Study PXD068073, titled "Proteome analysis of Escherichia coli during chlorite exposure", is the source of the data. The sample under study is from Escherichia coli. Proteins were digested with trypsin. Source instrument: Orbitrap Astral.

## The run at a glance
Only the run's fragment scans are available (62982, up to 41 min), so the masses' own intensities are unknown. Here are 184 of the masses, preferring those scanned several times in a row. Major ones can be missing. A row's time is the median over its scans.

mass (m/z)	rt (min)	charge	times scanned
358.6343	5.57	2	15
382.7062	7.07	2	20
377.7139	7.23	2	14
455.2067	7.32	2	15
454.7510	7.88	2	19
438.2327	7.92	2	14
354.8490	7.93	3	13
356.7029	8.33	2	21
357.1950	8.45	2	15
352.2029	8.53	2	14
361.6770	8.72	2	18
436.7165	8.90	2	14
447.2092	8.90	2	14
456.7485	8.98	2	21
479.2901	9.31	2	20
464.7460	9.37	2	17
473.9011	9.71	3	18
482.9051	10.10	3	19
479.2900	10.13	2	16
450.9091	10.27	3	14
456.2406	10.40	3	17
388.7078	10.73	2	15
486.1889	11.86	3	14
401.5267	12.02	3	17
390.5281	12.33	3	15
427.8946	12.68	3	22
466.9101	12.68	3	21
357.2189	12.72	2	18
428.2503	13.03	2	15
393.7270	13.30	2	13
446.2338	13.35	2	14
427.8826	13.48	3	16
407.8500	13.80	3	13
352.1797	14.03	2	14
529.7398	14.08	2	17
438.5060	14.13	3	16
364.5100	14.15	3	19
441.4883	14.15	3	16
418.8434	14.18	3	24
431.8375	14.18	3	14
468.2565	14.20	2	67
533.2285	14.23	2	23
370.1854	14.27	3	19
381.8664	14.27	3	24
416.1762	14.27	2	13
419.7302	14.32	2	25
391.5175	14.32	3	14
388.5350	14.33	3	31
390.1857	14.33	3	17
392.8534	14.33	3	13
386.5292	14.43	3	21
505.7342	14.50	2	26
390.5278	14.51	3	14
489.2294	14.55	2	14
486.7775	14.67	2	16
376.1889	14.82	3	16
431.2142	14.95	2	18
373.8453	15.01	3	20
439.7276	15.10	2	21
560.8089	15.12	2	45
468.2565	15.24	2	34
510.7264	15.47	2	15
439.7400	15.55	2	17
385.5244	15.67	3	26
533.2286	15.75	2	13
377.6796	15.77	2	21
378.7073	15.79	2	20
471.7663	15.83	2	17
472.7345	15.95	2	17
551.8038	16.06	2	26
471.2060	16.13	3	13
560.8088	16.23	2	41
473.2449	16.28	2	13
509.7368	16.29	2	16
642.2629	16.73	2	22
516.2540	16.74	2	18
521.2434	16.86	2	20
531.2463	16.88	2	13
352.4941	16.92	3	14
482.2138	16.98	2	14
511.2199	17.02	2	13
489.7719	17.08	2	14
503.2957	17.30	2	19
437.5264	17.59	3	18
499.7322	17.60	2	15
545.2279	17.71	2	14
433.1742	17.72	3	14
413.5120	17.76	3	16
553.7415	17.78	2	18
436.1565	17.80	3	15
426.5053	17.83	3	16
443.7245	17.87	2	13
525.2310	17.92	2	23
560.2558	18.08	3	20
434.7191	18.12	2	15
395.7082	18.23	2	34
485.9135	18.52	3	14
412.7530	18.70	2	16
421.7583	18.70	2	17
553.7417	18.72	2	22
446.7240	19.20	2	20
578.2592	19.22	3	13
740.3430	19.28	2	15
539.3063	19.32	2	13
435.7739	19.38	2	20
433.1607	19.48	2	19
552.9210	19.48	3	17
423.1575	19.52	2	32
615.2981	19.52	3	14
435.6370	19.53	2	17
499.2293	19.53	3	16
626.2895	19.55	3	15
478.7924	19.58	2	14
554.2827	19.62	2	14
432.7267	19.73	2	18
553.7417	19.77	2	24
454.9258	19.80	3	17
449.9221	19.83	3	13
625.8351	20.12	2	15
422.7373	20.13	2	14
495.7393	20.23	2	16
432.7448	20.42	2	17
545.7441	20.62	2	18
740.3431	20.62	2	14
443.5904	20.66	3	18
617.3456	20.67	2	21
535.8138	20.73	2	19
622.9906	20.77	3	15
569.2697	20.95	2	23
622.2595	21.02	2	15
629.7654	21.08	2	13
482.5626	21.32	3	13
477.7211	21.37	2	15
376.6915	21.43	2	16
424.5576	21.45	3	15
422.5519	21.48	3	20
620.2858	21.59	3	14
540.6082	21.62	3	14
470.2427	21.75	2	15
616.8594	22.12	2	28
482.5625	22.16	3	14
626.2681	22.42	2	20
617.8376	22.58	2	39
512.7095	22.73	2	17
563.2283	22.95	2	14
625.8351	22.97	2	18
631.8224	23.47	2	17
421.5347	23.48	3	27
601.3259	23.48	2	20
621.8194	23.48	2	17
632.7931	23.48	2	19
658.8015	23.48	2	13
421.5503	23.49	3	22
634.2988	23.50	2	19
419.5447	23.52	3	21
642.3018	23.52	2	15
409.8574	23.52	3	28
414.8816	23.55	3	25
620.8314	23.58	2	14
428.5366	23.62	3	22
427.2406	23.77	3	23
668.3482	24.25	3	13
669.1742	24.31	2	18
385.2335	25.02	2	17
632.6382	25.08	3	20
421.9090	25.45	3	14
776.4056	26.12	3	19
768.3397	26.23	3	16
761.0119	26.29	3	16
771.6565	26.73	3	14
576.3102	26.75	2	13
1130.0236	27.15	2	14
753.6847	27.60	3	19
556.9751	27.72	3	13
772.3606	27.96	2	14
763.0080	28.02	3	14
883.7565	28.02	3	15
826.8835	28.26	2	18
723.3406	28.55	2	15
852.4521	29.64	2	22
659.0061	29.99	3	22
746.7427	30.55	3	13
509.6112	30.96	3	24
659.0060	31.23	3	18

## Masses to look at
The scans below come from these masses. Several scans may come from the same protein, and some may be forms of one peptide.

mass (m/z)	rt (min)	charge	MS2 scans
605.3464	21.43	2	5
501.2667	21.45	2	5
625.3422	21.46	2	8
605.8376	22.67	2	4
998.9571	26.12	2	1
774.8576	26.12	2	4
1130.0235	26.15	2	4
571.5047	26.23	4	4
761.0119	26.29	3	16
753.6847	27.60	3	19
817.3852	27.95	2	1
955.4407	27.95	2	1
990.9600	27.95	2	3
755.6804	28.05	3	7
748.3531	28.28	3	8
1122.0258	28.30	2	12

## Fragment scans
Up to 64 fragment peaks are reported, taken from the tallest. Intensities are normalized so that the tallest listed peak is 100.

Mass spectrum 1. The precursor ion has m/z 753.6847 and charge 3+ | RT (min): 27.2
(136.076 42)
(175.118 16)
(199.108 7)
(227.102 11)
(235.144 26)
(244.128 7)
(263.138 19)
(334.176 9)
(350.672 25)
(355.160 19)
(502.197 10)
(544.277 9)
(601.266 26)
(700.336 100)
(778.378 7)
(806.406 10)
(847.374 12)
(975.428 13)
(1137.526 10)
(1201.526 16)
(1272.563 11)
Matches:
  YVAFETIYAPEQM(ox)PGQQDR, highly likely
Protein: Protein-methionine-sulfoxide reductase catalytic subunit MsrP (msrP, P76342)
Marked peaks:
ion	m/z
y(1)	175.118
y(6)	700.336
y(6)^2	350.672
y(7)	847.374
y(8)	975.428
y(10)	1201.526
y(10)^2	601.266
y(11)	1272.563
b(2)	263.138
b(3)	334.176
y(10)-CH4SO	1137.526
b(7)-H2O	806.406
a(2)	235.144
internal PE-CO	199.108
internal PE	227.102
internal PEQ	355.160
internal PEQM(ox)	502.197
immonium Y	136.076

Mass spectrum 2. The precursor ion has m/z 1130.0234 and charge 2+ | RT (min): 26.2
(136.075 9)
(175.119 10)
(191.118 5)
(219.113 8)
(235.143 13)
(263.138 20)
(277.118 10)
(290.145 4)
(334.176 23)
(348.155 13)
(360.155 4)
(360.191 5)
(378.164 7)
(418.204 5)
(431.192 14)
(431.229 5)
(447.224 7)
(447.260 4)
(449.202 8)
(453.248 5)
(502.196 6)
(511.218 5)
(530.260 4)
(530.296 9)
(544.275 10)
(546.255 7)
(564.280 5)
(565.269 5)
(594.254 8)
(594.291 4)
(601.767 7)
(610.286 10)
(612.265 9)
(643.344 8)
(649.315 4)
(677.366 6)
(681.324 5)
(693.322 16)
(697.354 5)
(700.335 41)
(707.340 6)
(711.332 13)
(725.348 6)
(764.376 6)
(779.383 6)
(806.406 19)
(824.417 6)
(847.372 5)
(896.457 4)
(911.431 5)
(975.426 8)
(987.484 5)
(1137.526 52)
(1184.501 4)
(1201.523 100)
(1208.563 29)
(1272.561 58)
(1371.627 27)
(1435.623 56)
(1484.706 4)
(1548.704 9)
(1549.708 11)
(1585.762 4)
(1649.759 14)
The same neutral mass as scan 1, at another charge. Shared peaks include scan 1's b(2), b(3), y(1), y(6), y(7), y(8), y(10) and y(11).
Matches:
  YVAFETIYAPEQM(ox)PGQQDR, almost certain
Protein: Protein-methionine-sulfoxide reductase catalytic subunit MsrP (msrP, P76342)
Marked peaks:
ion	m/z
y(1)	175.119
y(2)	290.145
y(3)	418.204
y(6)	700.335
y(7)	847.372
y(8)	975.426
y(10)	1201.523
y(11)	1272.561
y(12)	1435.623
y(13)	1548.704
y(14)	1649.759
b(2)	263.138
b(3)	334.176
b(5)	610.286
b(6)	711.332
b(7)	824.417
b(8)	987.484
y(8)-CH4SO	911.431
y(10)-CH4SO	1137.526
y(10)-NH3	1184.501
y(11)-CH4SO	1208.563
y(12)-CH4SO	1371.627
y(13)-CH4SO	1484.706
y(14)-CH4SO	1585.762
b(6)-H2O	693.322
b(7)-H2O	806.406
a(2)	235.143
internal AF-CO	191.118
internal AF	219.113
internal FE	277.118
internal AFE	348.155
internal FET-H2O	360.155
internal FET	378.164
internal VAFE	447.224
internal AFET	449.202
internal PEQM(ox)	502.196
immonium Y	136.075
y(13) isotope	1549.708

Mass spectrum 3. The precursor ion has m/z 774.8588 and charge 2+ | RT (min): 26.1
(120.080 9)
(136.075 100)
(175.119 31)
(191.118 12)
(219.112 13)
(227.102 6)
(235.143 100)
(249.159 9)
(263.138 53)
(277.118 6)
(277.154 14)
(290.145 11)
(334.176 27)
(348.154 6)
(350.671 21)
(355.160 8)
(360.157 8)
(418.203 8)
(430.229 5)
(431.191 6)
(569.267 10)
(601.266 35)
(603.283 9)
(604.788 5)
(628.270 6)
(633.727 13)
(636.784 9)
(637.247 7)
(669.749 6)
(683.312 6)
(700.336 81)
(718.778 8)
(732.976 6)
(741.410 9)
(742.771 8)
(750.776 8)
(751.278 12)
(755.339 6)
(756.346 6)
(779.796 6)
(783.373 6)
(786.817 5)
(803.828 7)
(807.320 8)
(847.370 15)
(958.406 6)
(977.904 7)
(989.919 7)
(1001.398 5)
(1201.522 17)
Against scan 2, this peptide measures about 710.33 Da lighter. Shared peaks include that scan's y(1), y(2), y(3), y(6), y(7) and y(10). Moved by the same mass: scan 2's b(8) to 277.154 (b(2) here).
Matches:
  IYAPEQM(ox)PGQQDR, almost certain
Protein: Protein-methionine-sulfoxide reductase catalytic subunit MsrP (msrP, P76342)
Marked peaks:
ion	m/z
y(1)	175.119
y(2)	290.145
y(3)	418.203
y(5)	603.283
y(6)	700.336
y(6)^2	350.671
y(7)	847.370
y(10)	1201.522
y(10)^2	601.266
y(11)^2	636.784
b(2)	277.154
y(6)-NH3	683.312
y(7)-CH4SO	783.373
y(8)-NH3	958.406
y(10)-CH4SO^2	569.267
y(11)-CH4SO^2	604.788
y(11)-NH3^2	628.270
a(2)	249.159
internal PE	227.102
internal PEQ	355.160
immonium Y	136.075

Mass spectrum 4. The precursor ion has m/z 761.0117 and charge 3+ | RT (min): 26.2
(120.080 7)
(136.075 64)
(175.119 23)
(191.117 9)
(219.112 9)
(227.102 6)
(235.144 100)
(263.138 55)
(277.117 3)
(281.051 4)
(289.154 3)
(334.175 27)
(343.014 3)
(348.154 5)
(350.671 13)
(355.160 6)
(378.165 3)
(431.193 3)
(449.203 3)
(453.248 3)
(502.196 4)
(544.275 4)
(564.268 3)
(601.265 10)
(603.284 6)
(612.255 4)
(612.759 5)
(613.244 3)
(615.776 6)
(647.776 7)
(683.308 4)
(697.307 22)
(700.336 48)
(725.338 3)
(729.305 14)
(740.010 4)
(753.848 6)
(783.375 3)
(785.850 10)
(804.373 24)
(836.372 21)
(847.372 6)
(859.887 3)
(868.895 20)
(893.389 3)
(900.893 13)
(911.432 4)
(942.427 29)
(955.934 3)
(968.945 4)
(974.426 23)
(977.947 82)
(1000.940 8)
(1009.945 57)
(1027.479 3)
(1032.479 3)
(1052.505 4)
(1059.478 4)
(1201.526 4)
Relative to scan 1, the neutral mass is about 21.98 Da heavier. Shared peaks include that scan's b(2), b(3), y(1), y(6), y(6)^2 and y(7). Moved by the same mass, divided by the ion's charge: scan 1's y(10)^2 to 612.255.
Matches:
  YVAFETIYAPEQM(ox)PGQQDR + a sodium ion in place of a proton (+21.982 Da) (site open), highly likely
Protein: Protein-methionine-sulfoxide reductase catalytic subunit MsrP (msrP, P76342)
Marked peaks:
ion	m/z
y(1)	175.119
y(5)	603.284
y(6)	700.336
y(6)^2	350.671
y(7)	847.372
y(10)^2	612.255
y(11)^2	647.776
y(12)^2	729.305
y(13)^2	785.850
y(14)^2	836.372
y(15)^2	900.893
y(16)^2	974.426
y(17)^2	1009.945
y(18)^2	1059.478
b(2)	263.138
b(3)	334.175
y(6)-NH3	683.308
y(7)-CH4SO	783.375
y(8)-CH4SO	911.432
y(11)-CH4SO^2	615.776
y(12)-CH4SO^2	697.307
y(13)-CH4SO^2	753.848
y(14)-CH4SO^2	804.373
y(15)-CH4SO^2	868.895
y(16)-CH4SO^2	942.427
y(17)-CH4SO^2	977.947
y(17)-H2O^2	1000.940
y(18)-CH4SO^2	1027.479
a(2)	235.144
internal AF-CO	191.117
internal AF	219.112
internal FE	277.117
internal AFE	348.154
internal FET	378.165
internal AFET	449.203
immonium F	120.080
immonium Y	136.075
y(10)^2 isotope	612.759

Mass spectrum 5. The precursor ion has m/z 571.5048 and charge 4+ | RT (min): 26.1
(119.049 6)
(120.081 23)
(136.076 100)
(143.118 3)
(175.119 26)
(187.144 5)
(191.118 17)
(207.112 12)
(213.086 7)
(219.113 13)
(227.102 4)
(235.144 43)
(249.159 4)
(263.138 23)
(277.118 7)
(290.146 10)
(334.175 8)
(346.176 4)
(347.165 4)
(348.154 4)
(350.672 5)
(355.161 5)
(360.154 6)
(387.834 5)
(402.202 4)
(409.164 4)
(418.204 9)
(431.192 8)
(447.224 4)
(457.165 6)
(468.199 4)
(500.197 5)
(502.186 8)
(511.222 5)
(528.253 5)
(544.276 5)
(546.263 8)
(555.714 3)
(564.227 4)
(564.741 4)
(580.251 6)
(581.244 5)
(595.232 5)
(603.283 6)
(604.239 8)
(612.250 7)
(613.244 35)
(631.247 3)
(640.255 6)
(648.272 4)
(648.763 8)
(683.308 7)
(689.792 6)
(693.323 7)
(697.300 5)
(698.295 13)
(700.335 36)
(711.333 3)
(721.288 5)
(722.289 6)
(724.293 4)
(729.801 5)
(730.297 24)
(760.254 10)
Relative to scan 1, this peptide measures about 23.96 Da heavier. The peaks in common include that scan's b(2), b(3), y(1), y(6) and y(6)^2. Shifted by that mass, divided by the ion's charge: scan 1's y(10)^2 to 613.244.
Matches:
  YVAFETIYAPEQM(ox)PGQQDR and an aluminium ion in place of three protons (+23.958 Da), position not fixed by the fragments, highly likely
Protein: Protein-methionine-sulfoxide reductase catalytic subunit MsrP (msrP, P76342)
Marked peaks:
ion	m/z
y(1)	175.119
y(2)	290.146
y(3)	418.204
y(4)	546.263
y(5)	603.283
y(6)	700.335
y(6)^2	350.672
y(10)^2	613.244
y(11)^2	648.763
y(12)^2	730.297
b(2)	263.138
b(3)	334.175
b(6)	711.333
y(4)-H2O	528.253
y(6)-NH3	683.308
y(9)-H2O^2	555.714
y(10)-CH4SO^2	581.244
y(10)-H2O^2	604.239
y(11)-NH3^2	640.255
y(12)-CH4SO^2	698.295
y(12)-H2O^2	721.288
b(6)-H2O	693.323
a(2)	235.144
internal AF-CO	191.118
internal AF	219.113
internal FE	277.118
internal AFE	348.154
internal VAFE	447.224
immonium F	120.081
immonium Y	136.076

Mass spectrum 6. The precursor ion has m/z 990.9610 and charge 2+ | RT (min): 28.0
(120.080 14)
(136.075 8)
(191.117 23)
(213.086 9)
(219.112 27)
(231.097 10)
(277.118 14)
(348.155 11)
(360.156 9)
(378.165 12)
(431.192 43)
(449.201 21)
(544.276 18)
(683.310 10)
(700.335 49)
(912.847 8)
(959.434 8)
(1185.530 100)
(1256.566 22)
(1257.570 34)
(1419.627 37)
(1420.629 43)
Matches:
  AFETIYAPEQMPGQQDR, almost certain
Protein: Protein-methionine-sulfoxide reductase catalytic subunit MsrP (msrP, P76342)
Marked peaks:
ion	m/z
y(6)	700.335
y(8)	959.434
y(10)	1185.530
y(11)	1256.566
y(12)	1419.627
b(2)	219.112
b(3)	348.155
b(4)	449.201
y(6)-NH3	683.310
b(4)-H2O	431.192
b(5)-H2O	544.276
a(2)	191.117
internal ET-H2O	213.086
internal ET	231.097
internal FE	277.118
internal FET-H2O	360.156
internal FET	378.165
immonium F	120.080
immonium Y	136.075
y(11) isotope	1257.570
y(12) isotope	1420.629

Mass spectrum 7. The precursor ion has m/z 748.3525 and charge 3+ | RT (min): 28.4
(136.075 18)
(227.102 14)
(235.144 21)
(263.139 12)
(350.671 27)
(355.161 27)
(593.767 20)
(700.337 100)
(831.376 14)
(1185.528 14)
Against scan 2, the neutral mass is about 16.00 Da lighter. Recurring here: that scan's b(2) and y(6). Shifted by that mass: scan 2's y(7) to 831.376, y(10) to 1185.528.
Matches:
  YVAFETIYAPEQMPGQQDR, about even
Protein: Protein-methionine-sulfoxide reductase catalytic subunit MsrP (msrP, P76342), if the peptide is right
Marked peaks:
ion	m/z
y(6)	700.337
y(6)^2	350.671
y(7)	831.376
y(10)	1185.528
b(2)	263.139
a(2)	235.144
internal PE	227.102
internal PEQ	355.161
immonium Y	136.075

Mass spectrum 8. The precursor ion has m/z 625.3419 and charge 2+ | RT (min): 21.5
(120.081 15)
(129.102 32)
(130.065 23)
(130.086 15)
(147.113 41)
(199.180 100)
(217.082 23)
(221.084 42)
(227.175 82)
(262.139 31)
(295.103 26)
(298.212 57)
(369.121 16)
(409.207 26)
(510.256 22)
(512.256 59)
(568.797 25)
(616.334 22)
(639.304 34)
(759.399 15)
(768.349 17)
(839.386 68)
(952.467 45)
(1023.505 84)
Matches:
  LLALAEPTSNAK + a sodium ion in place of a proton (+21.982 Da) (site open), highly likely
Protein: Protein-methionine-sulfoxide reductase catalytic subunit MsrP (msrP, P76342)
Marked peaks:
ion	m/z
y(1)	147.113
y(7)	768.349
y(8)	839.386
y(9)	952.467
y(10)	1023.505
y(10)^2	512.256
y(11)^2	568.797
b(2)	227.175
b(3)	298.212
y(1)-H2O	129.102
y(1)-NH3	130.086
a(2)	199.180
precursor-H2O^2	616.334

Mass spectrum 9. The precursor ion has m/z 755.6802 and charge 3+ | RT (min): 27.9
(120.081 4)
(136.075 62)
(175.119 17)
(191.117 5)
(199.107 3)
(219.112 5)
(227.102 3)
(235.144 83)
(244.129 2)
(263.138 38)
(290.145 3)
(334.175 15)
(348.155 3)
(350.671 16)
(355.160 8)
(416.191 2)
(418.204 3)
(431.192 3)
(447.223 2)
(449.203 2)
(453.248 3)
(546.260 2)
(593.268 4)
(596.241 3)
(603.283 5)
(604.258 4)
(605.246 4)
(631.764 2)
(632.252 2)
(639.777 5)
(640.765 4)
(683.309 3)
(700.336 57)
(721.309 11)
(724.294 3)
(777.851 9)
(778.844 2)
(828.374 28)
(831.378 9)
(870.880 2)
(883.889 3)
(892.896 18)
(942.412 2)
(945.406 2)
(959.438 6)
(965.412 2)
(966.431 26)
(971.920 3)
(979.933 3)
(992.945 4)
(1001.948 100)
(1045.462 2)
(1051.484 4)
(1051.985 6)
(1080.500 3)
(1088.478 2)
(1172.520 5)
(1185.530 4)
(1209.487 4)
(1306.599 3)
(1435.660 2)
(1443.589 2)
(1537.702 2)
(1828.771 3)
Matches: no reliable match

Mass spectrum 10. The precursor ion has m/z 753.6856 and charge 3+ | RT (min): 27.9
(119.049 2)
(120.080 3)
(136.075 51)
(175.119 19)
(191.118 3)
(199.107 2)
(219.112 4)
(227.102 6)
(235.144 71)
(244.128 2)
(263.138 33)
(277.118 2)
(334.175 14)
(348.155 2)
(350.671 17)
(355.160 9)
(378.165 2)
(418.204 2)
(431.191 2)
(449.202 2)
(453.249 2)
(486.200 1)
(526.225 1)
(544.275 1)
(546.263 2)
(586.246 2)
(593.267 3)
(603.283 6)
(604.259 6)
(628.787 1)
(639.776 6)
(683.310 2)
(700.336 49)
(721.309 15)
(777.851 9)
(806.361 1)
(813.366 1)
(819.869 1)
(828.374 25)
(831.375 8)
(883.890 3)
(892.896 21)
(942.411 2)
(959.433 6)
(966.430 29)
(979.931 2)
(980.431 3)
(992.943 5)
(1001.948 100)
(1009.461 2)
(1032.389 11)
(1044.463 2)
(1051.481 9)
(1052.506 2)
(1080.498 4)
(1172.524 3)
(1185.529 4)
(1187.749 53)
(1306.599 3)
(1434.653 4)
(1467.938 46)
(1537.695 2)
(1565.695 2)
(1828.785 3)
Same precursor as scan 1. A modification may sit on another residue here, which would move the fragments between the two sites. Shared peaks include that scan's b(2), b(3), y(1), y(6) and y(6)^2.
Matches:
  YVAFETIYAP(ox)EQMPGQQDR, almost certain
Protein: Protein-methionine-sulfoxide reductase catalytic subunit MsrP (msrP, P76342)
Marked peaks:
ion	m/z
y(1)	175.119
y(3)	418.204
y(4)	546.263
y(5)	603.283
y(6)	700.336
y(6)^2	350.671
y(7)	831.375
y(8)	959.433
b(2)	263.138
b(3)	334.175
y(6)-NH3	683.310
y(7)-H2O	813.366
y(8)-NH3	942.411
a(2)	235.144
internal AF-CO	191.118
internal AF	219.112
internal FE	277.118
internal AFE	348.155
internal FET	378.165
internal AFET	449.202
internal EQMP	486.200
internal PGQQD	526.225
immonium F	120.080
immonium Y	136.075

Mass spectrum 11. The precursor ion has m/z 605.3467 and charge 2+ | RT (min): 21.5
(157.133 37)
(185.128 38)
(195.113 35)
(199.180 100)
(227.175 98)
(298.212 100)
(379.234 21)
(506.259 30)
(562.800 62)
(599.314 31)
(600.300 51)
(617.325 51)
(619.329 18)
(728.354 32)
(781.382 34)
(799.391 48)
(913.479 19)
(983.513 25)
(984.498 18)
Matches:
  LLALAE(-h2o)PTSNAK, less likely
Protein: Protein-methionine-sulfoxide reductase catalytic subunit MsrP (msrP, P76342), if the peptide is right
Marked peaks:
ion	m/z
y(6)	617.325
y(7)	728.354
y(8)	799.391
y(10)	983.513
b(2)	227.175
b(3)	298.212
y(6)-H2O	599.314
y(6)-NH3	600.300
y(8)-H2O	781.382
a(2)	199.180
internal LA-CO	157.133
internal LA	185.128

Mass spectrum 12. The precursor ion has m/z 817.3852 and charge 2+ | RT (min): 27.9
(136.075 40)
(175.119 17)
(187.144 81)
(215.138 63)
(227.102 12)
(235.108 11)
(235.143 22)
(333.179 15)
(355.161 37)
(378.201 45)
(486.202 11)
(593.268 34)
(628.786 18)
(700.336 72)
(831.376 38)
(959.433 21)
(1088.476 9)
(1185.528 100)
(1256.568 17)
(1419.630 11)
Against scan 6, the neutral mass is about 347.15 Da lighter. The peaks in common include that scan's y(6), y(8), y(10), y(11) and y(12).
Matches:
  TIYAPEQMPGQQDR, almost certain
Protein: Protein-methionine-sulfoxide reductase catalytic subunit MsrP (msrP, P76342)
Marked peaks:
ion	m/z
y(1)	175.119
y(6)	700.336
y(7)	831.376
y(8)	959.433
y(9)	1088.476
y(10)	1185.528
y(10)^2	593.268
y(11)	1256.568
y(11)^2	628.786
y(12)	1419.630
b(2)	215.138
b(3)	378.201
a(2)	187.144
internal PE	227.102
internal YA	235.108
internal PEQ	355.161
internal PEQM	486.202
immonium Y	136.075

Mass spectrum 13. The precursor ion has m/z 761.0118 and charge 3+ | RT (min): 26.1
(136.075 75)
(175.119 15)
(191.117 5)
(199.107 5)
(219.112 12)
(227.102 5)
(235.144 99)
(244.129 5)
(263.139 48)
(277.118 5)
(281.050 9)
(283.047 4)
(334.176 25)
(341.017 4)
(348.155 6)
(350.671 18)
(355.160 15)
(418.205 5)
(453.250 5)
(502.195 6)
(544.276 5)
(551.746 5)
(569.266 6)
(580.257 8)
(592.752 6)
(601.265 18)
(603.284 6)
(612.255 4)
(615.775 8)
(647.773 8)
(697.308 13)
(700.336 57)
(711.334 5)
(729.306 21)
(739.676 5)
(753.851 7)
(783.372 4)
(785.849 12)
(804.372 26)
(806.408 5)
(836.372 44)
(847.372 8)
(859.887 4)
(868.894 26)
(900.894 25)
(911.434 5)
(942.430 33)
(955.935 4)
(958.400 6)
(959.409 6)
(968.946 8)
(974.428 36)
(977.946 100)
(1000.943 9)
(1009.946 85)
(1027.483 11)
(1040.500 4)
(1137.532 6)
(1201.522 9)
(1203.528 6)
Same precursor as scan 4 and at about the same time. Shared peaks include that scan's y(10)^2, y(11)^2, y(12)^2, y(13)^2, y(14)^2, y(15)^2, y(16)^2 and y(17)^2.
Matches:
  YVAFETIYAPEQM(ox)PGQQDR and a sodium ion in place of a proton (+21.982 Da), position not fixed by the fragments, highly likely
Protein: Protein-methionine-sulfoxide reductase catalytic subunit MsrP (msrP, P76342)
Marked peaks:
ion	m/z
y(1)	175.119
y(3)	418.205
y(5)	603.284
y(6)	700.336
y(6)^2	350.671
y(7)	847.372
y(10)^2	612.255
y(11)^2	647.773
y(12)^2	729.306
y(13)^2	785.849
y(14)^2	836.372
y(15)^2	900.894
y(16)^2	974.428
y(17)^2	1009.946
b(2)	263.139
b(3)	334.176
b(6)	711.334
y(7)-CH4SO	783.372
y(8)-CH4SO	911.434
y(8)-NH3	958.400
y(10)-CH4SO^2	580.257
y(11)-CH4SO^2	615.775
y(12)-CH4SO^2	697.308
y(13)-CH4SO^2	753.851
y(14)-CH4SO^2	804.372
y(15)-CH4SO^2	868.894
y(16)-CH4SO^2	942.430
y(17)-CH4SO^2	977.946
y(17)-H2O^2	1000.943
b(7)-H2O	806.408
b(9)-H2O	1040.500
a(2)	235.144
precursor-CH4SO^3	739.676
internal AF-CO	191.117
internal AF	219.112
internal FE	277.118
internal AFE	348.155
immonium Y	136.075
y(8)-NH3 isotope	959.409

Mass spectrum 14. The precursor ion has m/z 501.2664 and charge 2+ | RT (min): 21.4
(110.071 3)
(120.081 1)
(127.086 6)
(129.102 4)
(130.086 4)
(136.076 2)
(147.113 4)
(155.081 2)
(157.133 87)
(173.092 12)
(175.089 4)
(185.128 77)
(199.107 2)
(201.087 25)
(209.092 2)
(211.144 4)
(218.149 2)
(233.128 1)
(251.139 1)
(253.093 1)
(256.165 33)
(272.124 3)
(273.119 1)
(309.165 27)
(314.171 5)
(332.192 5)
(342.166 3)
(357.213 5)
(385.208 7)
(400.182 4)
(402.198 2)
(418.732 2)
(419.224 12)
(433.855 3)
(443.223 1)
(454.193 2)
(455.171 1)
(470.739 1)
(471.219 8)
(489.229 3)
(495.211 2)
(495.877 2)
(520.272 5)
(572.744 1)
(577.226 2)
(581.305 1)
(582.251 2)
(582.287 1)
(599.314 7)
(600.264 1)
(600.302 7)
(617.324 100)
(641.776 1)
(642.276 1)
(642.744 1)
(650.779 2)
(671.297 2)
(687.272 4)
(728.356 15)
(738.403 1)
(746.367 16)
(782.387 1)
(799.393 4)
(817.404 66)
Matches:
  ALAEPTSNAK, almost certain
Protein: Protein-methionine-sulfoxide reductase catalytic subunit MsrP (msrP, P76342)
Marked peaks:
ion	m/z
y(1)	147.113
y(2)	218.149
y(3)	332.192
y(4)	419.224
y(5)	520.272
y(6)	617.324
y(6)^2	309.165
y(7)	746.367
y(8)	817.404
b(2)	185.128
b(3)	256.165
b(4)	385.208
y(1)-H2O	129.102
y(1)-NH3	130.086
y(4)-NH3	402.198
y(6)-H2O	599.314
y(6)-NH3	600.302
y(7)-H2O	728.356
y(8)-H2O	799.393
a(2)	157.133
a(4)	357.213
internal AE-CO	173.092
internal PT	199.107
internal AE	201.087
internal SNA	273.119
internal LAE	314.171
internal PTSN	400.182
internal PTSNA	471.219

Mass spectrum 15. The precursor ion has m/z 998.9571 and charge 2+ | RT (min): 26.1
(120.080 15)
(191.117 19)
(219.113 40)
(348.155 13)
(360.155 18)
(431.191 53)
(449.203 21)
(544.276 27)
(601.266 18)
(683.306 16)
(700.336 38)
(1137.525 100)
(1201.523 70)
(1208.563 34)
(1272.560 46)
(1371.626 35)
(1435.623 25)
Against scan 6, the neutral mass is about 15.99 Da heavier. The peaks in common include that scan's b(2), b(3), b(4) and y(6). Moved by the same mass: that scan's y(10) to 1201.523, y(11) to 1272.560, y(12) to 1435.623.
Matches:
  AFETIYAPEQM(ox)PGQQDR, highly likely
Protein: Protein-methionine-sulfoxide reductase catalytic subunit MsrP (msrP, P76342)
Marked peaks:
ion	m/z
y(6)	700.336
y(10)	1201.523
y(10)^2	601.266
y(11)	1272.560
y(12)	1435.623
b(2)	219.113
b(3)	348.155
b(4)	449.203
y(6)-NH3	683.306
y(10)-CH4SO	1137.525
y(11)-CH4SO	1208.563
y(12)-CH4SO	1371.626
b(4)-H2O	431.191
b(5)-H2O	544.276
a(2)	191.117
immonium F	120.080

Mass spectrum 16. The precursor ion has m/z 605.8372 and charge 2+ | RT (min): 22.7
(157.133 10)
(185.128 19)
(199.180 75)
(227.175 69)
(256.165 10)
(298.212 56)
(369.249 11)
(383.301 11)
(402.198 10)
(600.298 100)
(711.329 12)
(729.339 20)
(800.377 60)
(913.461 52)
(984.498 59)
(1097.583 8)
Compared with scan 8, the neutral mass is about 39.01 Da lighter. The peaks in common include scan 8's b(2) and b(3). Moved by the same mass: that scan's y(7) to 729.339, y(8) to 800.377, y(9) to 913.461, y(10) to 984.498.
Matches:
  LLALAEPTSN(-nh3)AK, more likely than not
Protein: Protein-methionine-sulfoxide reductase catalytic subunit MsrP (msrP, P76342), if the peptide is right
Marked peaks:
ion	m/z
y(4)	402.198
y(6)	600.298
y(7)	729.339
y(8)	800.377
y(9)	913.461
y(10)	984.498
y(11)	1097.583
b(2)	227.175
b(3)	298.212
y(7)-H2O	711.329
a(2)	199.180
internal LA-CO	157.133
internal LA	185.128
internal ALA	256.165
internal LALA	369.249

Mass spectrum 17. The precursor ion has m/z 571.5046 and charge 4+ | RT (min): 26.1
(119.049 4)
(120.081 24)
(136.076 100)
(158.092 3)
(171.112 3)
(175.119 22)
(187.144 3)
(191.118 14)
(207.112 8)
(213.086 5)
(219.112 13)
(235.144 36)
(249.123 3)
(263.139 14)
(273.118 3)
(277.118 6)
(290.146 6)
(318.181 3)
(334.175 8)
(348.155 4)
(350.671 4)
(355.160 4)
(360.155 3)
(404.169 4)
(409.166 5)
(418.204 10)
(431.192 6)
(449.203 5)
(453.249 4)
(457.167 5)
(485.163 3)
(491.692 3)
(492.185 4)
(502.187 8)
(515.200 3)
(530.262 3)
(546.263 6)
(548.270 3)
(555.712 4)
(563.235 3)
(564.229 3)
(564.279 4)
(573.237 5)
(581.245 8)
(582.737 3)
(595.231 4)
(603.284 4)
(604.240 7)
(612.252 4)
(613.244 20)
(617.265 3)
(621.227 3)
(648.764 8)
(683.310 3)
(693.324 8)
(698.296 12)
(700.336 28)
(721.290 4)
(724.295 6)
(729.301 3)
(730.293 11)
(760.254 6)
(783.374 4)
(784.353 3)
Same precursor as scan 5 and at about the same time. The peaks in common include that scan's y(3), y(4), y(5), y(6), y(6)^2, y(10)^2, y(11)^2 and y(12)^2.
Matches:
  YVAFETIYAPEQM(ox)PGQQDR, carrying an aluminium ion in place of three protons (+23.958 Da) at an undetermined site, highly likely
Protein: Protein-methionine-sulfoxide reductase catalytic subunit MsrP (msrP, P76342)
Marked peaks:
ion	m/z
y(1)	175.119
y(2)	290.146
y(3)	418.204
y(4)	546.263
y(5)	603.284
y(6)	700.336
y(6)^2	350.671
y(10)^2	613.244
y(11)^2	648.764
y(12)^2	730.293
b(2)	263.139
b(3)	334.175
y(1)-NH3	158.092
y(2)-NH3	273.118
y(6)-NH3	683.310
y(7)-CH4SO	783.374
y(9)-H2O^2	555.712
y(10)-CH4SO^2	581.245
y(10)-H2O^2	604.240
y(12)-CH4SO^2	698.296
y(12)-H2O^2	721.290
b(6)-H2O	693.324
a(2)	235.144
internal VA	171.112
internal AF-CO	191.118
internal AF	219.112
internal FE-CO	249.123
internal FE	277.118
internal VAF	318.181
internal AFE	348.155
internal AFET	449.203
internal YAPE(al)	485.163
immonium F	120.081
immonium Y	136.076

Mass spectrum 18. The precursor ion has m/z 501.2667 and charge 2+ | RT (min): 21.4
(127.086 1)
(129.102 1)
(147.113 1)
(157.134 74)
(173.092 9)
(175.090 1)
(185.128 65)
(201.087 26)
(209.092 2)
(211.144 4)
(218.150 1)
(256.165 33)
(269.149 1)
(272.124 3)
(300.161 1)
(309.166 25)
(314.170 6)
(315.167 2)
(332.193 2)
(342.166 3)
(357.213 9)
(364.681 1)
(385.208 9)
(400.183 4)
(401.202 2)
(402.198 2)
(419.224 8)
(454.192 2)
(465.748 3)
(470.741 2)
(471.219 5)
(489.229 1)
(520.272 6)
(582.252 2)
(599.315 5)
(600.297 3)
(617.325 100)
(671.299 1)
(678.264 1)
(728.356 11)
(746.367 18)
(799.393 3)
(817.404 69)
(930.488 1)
The same precursor as scan 14 and at about the same time. Recurring here: scan 14's y(2), y(3), y(4), y(5), y(6), y(6)^2, y(7) and y(8).
Matches:
  ALAEPTSNAK, almost certain
Protein: Protein-methionine-sulfoxide reductase catalytic subunit MsrP (msrP, P76342)
Marked peaks:
ion	m/z
y(1)	147.113
y(2)	218.150
y(3)	332.193
y(4)	419.224
y(5)	520.272
y(6)	617.325
y(6)^2	309.166
y(7)	746.367
y(8)	817.404
y(9)	930.488
y(9)^2	465.748
b(2)	185.128
b(3)	256.165
b(4)	385.208
y(1)-H2O	129.102
y(3)-NH3	315.167
y(4)-NH3	402.198
y(6)-H2O	599.315
y(6)-NH3	600.297
y(6)-H2O^2	300.161
y(7)-H2O	728.356
y(7)-H2O^2	364.681
y(8)-H2O	799.393
a(2)	157.134
a(4)	357.213
internal AE-CO	173.092
internal AE	201.087
internal LAE	314.170
internal PTSN	400.183
internal PTSNA	471.219

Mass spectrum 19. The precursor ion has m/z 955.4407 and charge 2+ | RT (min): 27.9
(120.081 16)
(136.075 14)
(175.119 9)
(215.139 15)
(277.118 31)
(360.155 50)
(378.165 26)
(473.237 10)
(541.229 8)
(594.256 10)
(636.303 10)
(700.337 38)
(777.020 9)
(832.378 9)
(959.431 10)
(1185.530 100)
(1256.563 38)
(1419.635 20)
Relative to scan 6, this peptide measures about 71.04 Da lighter. Shared peaks include that scan's y(6), y(8), y(10), y(11) and y(12). Shifted by that mass: that scan's b(3) to 277.118 (b(2) here), b(4) to 378.165 (b(3) here).
Matches:
  FETIYAPEQMPGQQDR, almost certain
Protein: Protein-methionine-sulfoxide reductase catalytic subunit MsrP (msrP, P76342)
Marked peaks:
ion	m/z
y(1)	175.119
y(6)	700.337
y(8)	959.431
y(10)	1185.530
y(11)	1256.563
y(12)	1419.635
b(2)	277.118
b(3)	378.165
b(3)-H2O	360.155
b(4)-H2O	473.237
b(5)-H2O	636.303
internal TI	215.139
immonium F	120.081
immonium Y	136.075

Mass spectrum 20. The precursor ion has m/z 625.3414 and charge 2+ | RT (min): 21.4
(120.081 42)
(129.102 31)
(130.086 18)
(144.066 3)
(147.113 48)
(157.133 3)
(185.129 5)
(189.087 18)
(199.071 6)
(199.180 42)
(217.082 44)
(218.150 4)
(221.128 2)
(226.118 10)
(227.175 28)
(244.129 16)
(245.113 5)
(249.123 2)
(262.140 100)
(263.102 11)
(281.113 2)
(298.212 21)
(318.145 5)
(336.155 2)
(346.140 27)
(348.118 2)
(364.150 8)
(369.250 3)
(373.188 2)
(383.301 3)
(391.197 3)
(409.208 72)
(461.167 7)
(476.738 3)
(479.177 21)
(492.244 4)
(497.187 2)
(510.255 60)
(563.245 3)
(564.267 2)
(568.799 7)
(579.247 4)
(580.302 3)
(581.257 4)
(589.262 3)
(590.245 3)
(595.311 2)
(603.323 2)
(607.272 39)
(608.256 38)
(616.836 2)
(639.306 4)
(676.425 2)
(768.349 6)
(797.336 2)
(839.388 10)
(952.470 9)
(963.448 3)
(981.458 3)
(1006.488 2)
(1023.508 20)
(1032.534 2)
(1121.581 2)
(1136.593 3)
The same precursor as scan 8 and at about the same time. Shared peaks include scan 8's b(2), b(3), y(1), y(7), y(8), y(9), y(10) and y(11)^2.
Matches:
  LLALAEPTSNAK plus a sodium ion in place of a proton (+21.982 Da), site not determined, highly likely
Protein: Protein-methionine-sulfoxide reductase catalytic subunit MsrP (msrP, P76342)
Marked peaks:
ion	m/z
y(1)	147.113
y(2)	218.150
y(7)	768.349
y(8)	839.388
y(9)	952.470
y(9)^2	476.738
y(10)	1023.508
y(11)	1136.593
y(11)^2	568.799
b(2)	227.175
b(3)	298.212
b(10)	1032.534
y(1)-H2O	129.102
y(1)-NH3	130.086
y(10)-NH3	1006.488
a(2)	199.180
internal LAE(na)-H2O	318.145
internal LAE(na)	336.155
internal LALA	369.250

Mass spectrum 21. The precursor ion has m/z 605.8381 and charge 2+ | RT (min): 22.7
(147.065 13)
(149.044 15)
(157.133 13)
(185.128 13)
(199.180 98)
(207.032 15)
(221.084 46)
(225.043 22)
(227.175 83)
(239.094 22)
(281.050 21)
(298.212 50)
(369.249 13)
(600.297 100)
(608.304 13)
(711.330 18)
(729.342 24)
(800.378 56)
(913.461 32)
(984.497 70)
Matches:
  LLALAEPTSN(-nh3)AK, less likely
Protein: Protein-methionine-sulfoxide reductase catalytic subunit MsrP (msrP, P76342), if the peptide is right
Marked peaks:
ion	m/z
y(6)	600.297
y(7)	729.342
y(8)	800.378
y(9)	913.461
y(10)	984.497
b(2)	227.175
b(3)	298.212
y(7)-H2O	711.330
a(2)	199.180
internal LA-CO	157.133
internal LA	185.128
internal LALA	369.249

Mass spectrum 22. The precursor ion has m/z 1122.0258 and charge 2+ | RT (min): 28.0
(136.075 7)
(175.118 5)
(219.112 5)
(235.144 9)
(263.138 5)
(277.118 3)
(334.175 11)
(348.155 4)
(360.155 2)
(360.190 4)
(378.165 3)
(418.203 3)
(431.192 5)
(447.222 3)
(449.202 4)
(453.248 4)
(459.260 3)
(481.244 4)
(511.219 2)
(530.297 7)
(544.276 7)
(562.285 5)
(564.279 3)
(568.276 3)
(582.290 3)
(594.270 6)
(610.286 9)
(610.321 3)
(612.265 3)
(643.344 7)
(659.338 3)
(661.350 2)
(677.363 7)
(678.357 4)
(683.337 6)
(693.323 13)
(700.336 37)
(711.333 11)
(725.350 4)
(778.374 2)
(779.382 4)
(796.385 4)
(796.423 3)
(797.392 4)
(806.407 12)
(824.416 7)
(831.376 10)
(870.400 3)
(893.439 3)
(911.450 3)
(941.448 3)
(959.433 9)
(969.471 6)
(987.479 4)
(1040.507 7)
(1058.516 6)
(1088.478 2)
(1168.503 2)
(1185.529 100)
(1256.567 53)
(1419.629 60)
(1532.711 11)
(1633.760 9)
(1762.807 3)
Against scan 2, this peptide measures about 16.00 Da lighter. Shared peaks include scan 2's b(3), b(5), b(6), b(7), b(8), y(1), y(3) and y(6). Shifted by that mass: scan 2's y(7) to 831.376, y(8) to 959.433, y(10) to 1185.529, y(11) to 1256.567, y(12) to 1419.629.
Matches:
  YVAFETIYAPEQMPGQQDR, almost certain
Protein: Protein-methionine-sulfoxide reductase catalytic subunit MsrP (msrP, P76342)
Marked peaks:
ion	m/z
y(1)	175.118
y(3)	418.203
y(6)	700.336
y(7)	831.376
y(8)	959.433
y(9)	1088.478
y(10)	1185.529
y(11)	1256.567
y(12)	1419.629
y(13)	1532.711
y(14)	1633.760
y(15)	1762.807
b(2)	263.138
b(3)	334.175
b(4)	481.244
b(5)	610.286
b(6)	711.333
b(7)	824.416
b(8)	987.479
b(9)	1058.516
y(10)-NH3	1168.503
b(6)-H2O	693.323
b(7)-H2O	806.407
b(8)-H2O	969.471
a(2)	235.144
a(4)	453.248
a(5)	582.290
a(6)	683.337
a(7)	796.423
internal AF	219.112
internal FE	277.118
internal AFE	348.155
internal FET-H2O	360.155
internal FET	378.165
internal VAFE	447.222
internal AFET	449.202
immonium Y	136.075

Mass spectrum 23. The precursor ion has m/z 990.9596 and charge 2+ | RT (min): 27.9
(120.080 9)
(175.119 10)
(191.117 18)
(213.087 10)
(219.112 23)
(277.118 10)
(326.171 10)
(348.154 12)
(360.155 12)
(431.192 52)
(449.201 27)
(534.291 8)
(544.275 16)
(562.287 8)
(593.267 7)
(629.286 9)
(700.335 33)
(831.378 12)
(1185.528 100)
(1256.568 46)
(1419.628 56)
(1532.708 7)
Same precursor as scan 6 and at about the same time. Shared peaks include that scan's b(2), b(3), b(4), y(6), y(10), y(11) and y(12).
Matches:
  AFETIYAPEQMPGQQDR, almost certain
Protein: Protein-methionine-sulfoxide reductase catalytic subunit MsrP (msrP, P76342)
Marked peaks:
ion	m/z
y(1)	175.119
y(6)	700.335
y(7)	831.378
y(10)	1185.528
y(10)^2	593.267
y(11)	1256.568
y(12)	1419.628
y(13)	1532.708
b(2)	219.112
b(3)	348.154
b(4)	449.201
b(5)	562.287
b(4)-H2O	431.192
b(5)-H2O	544.275
a(2)	191.117
a(5)	534.291
internal FE	277.118
immonium F	120.080

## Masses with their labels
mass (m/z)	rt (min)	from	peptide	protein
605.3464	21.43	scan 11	LLALAE(-h2o)PTSNAK (only a guess)	msrP, if the peptide is right
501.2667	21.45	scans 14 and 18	ALAEPTSNAK	msrP
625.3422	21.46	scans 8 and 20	LLALAEPTSNAK with a sodium ion in place of a proton (+21.982 Da); the site is not settled	msrP
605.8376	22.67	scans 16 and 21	LLALAEPTSN(-nh3)AK (uncertain)	msrP, if the peptide is right
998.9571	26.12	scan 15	AFETIYAPEQM(ox)PGQQDR	msrP
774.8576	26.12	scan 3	IYAPEQM(ox)PGQQDR	msrP
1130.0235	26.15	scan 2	YVAFETIYAPEQM(ox)PGQQDR	msrP
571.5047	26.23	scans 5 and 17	YVAFETIYAPEQM(ox)PGQQDR + an aluminium ion in place of three protons (+23.958 Da) (site open)	msrP
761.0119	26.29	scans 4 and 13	YVAFETIYAPEQM(ox)PGQQDR and a sodium ion in place of a proton (+21.982 Da), position not fixed by the fragments	msrP
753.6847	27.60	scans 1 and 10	YVAFETIYAP(ox)EQMPGQQDR	msrP
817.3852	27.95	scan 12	TIYAPEQMPGQQDR	msrP
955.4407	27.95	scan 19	FETIYAPEQMPGQQDR	msrP
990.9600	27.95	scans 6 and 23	AFETIYAPEQMPGQQDR	msrP
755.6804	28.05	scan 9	unlabelled	-
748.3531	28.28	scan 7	YVAFETIYAPEQMPGQQDR (uncertain)	msrP, if the peptide is right
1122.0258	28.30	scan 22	YVAFETIYAPEQMPGQQDR	msrP

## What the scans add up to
- Scans 1, 2, 3, 4, 5, 6, 8, 10, 12, 13, 14, 15, 17, 18, 19, 20, 22 and 23: 7 peptides of Protein-methionine-sulfoxide reductase catalytic subunit MsrP (msrP, P76342). These scans cover residues 164-194 of its 334 residues. Scans 7, 11, 16 and 21 may belong here too.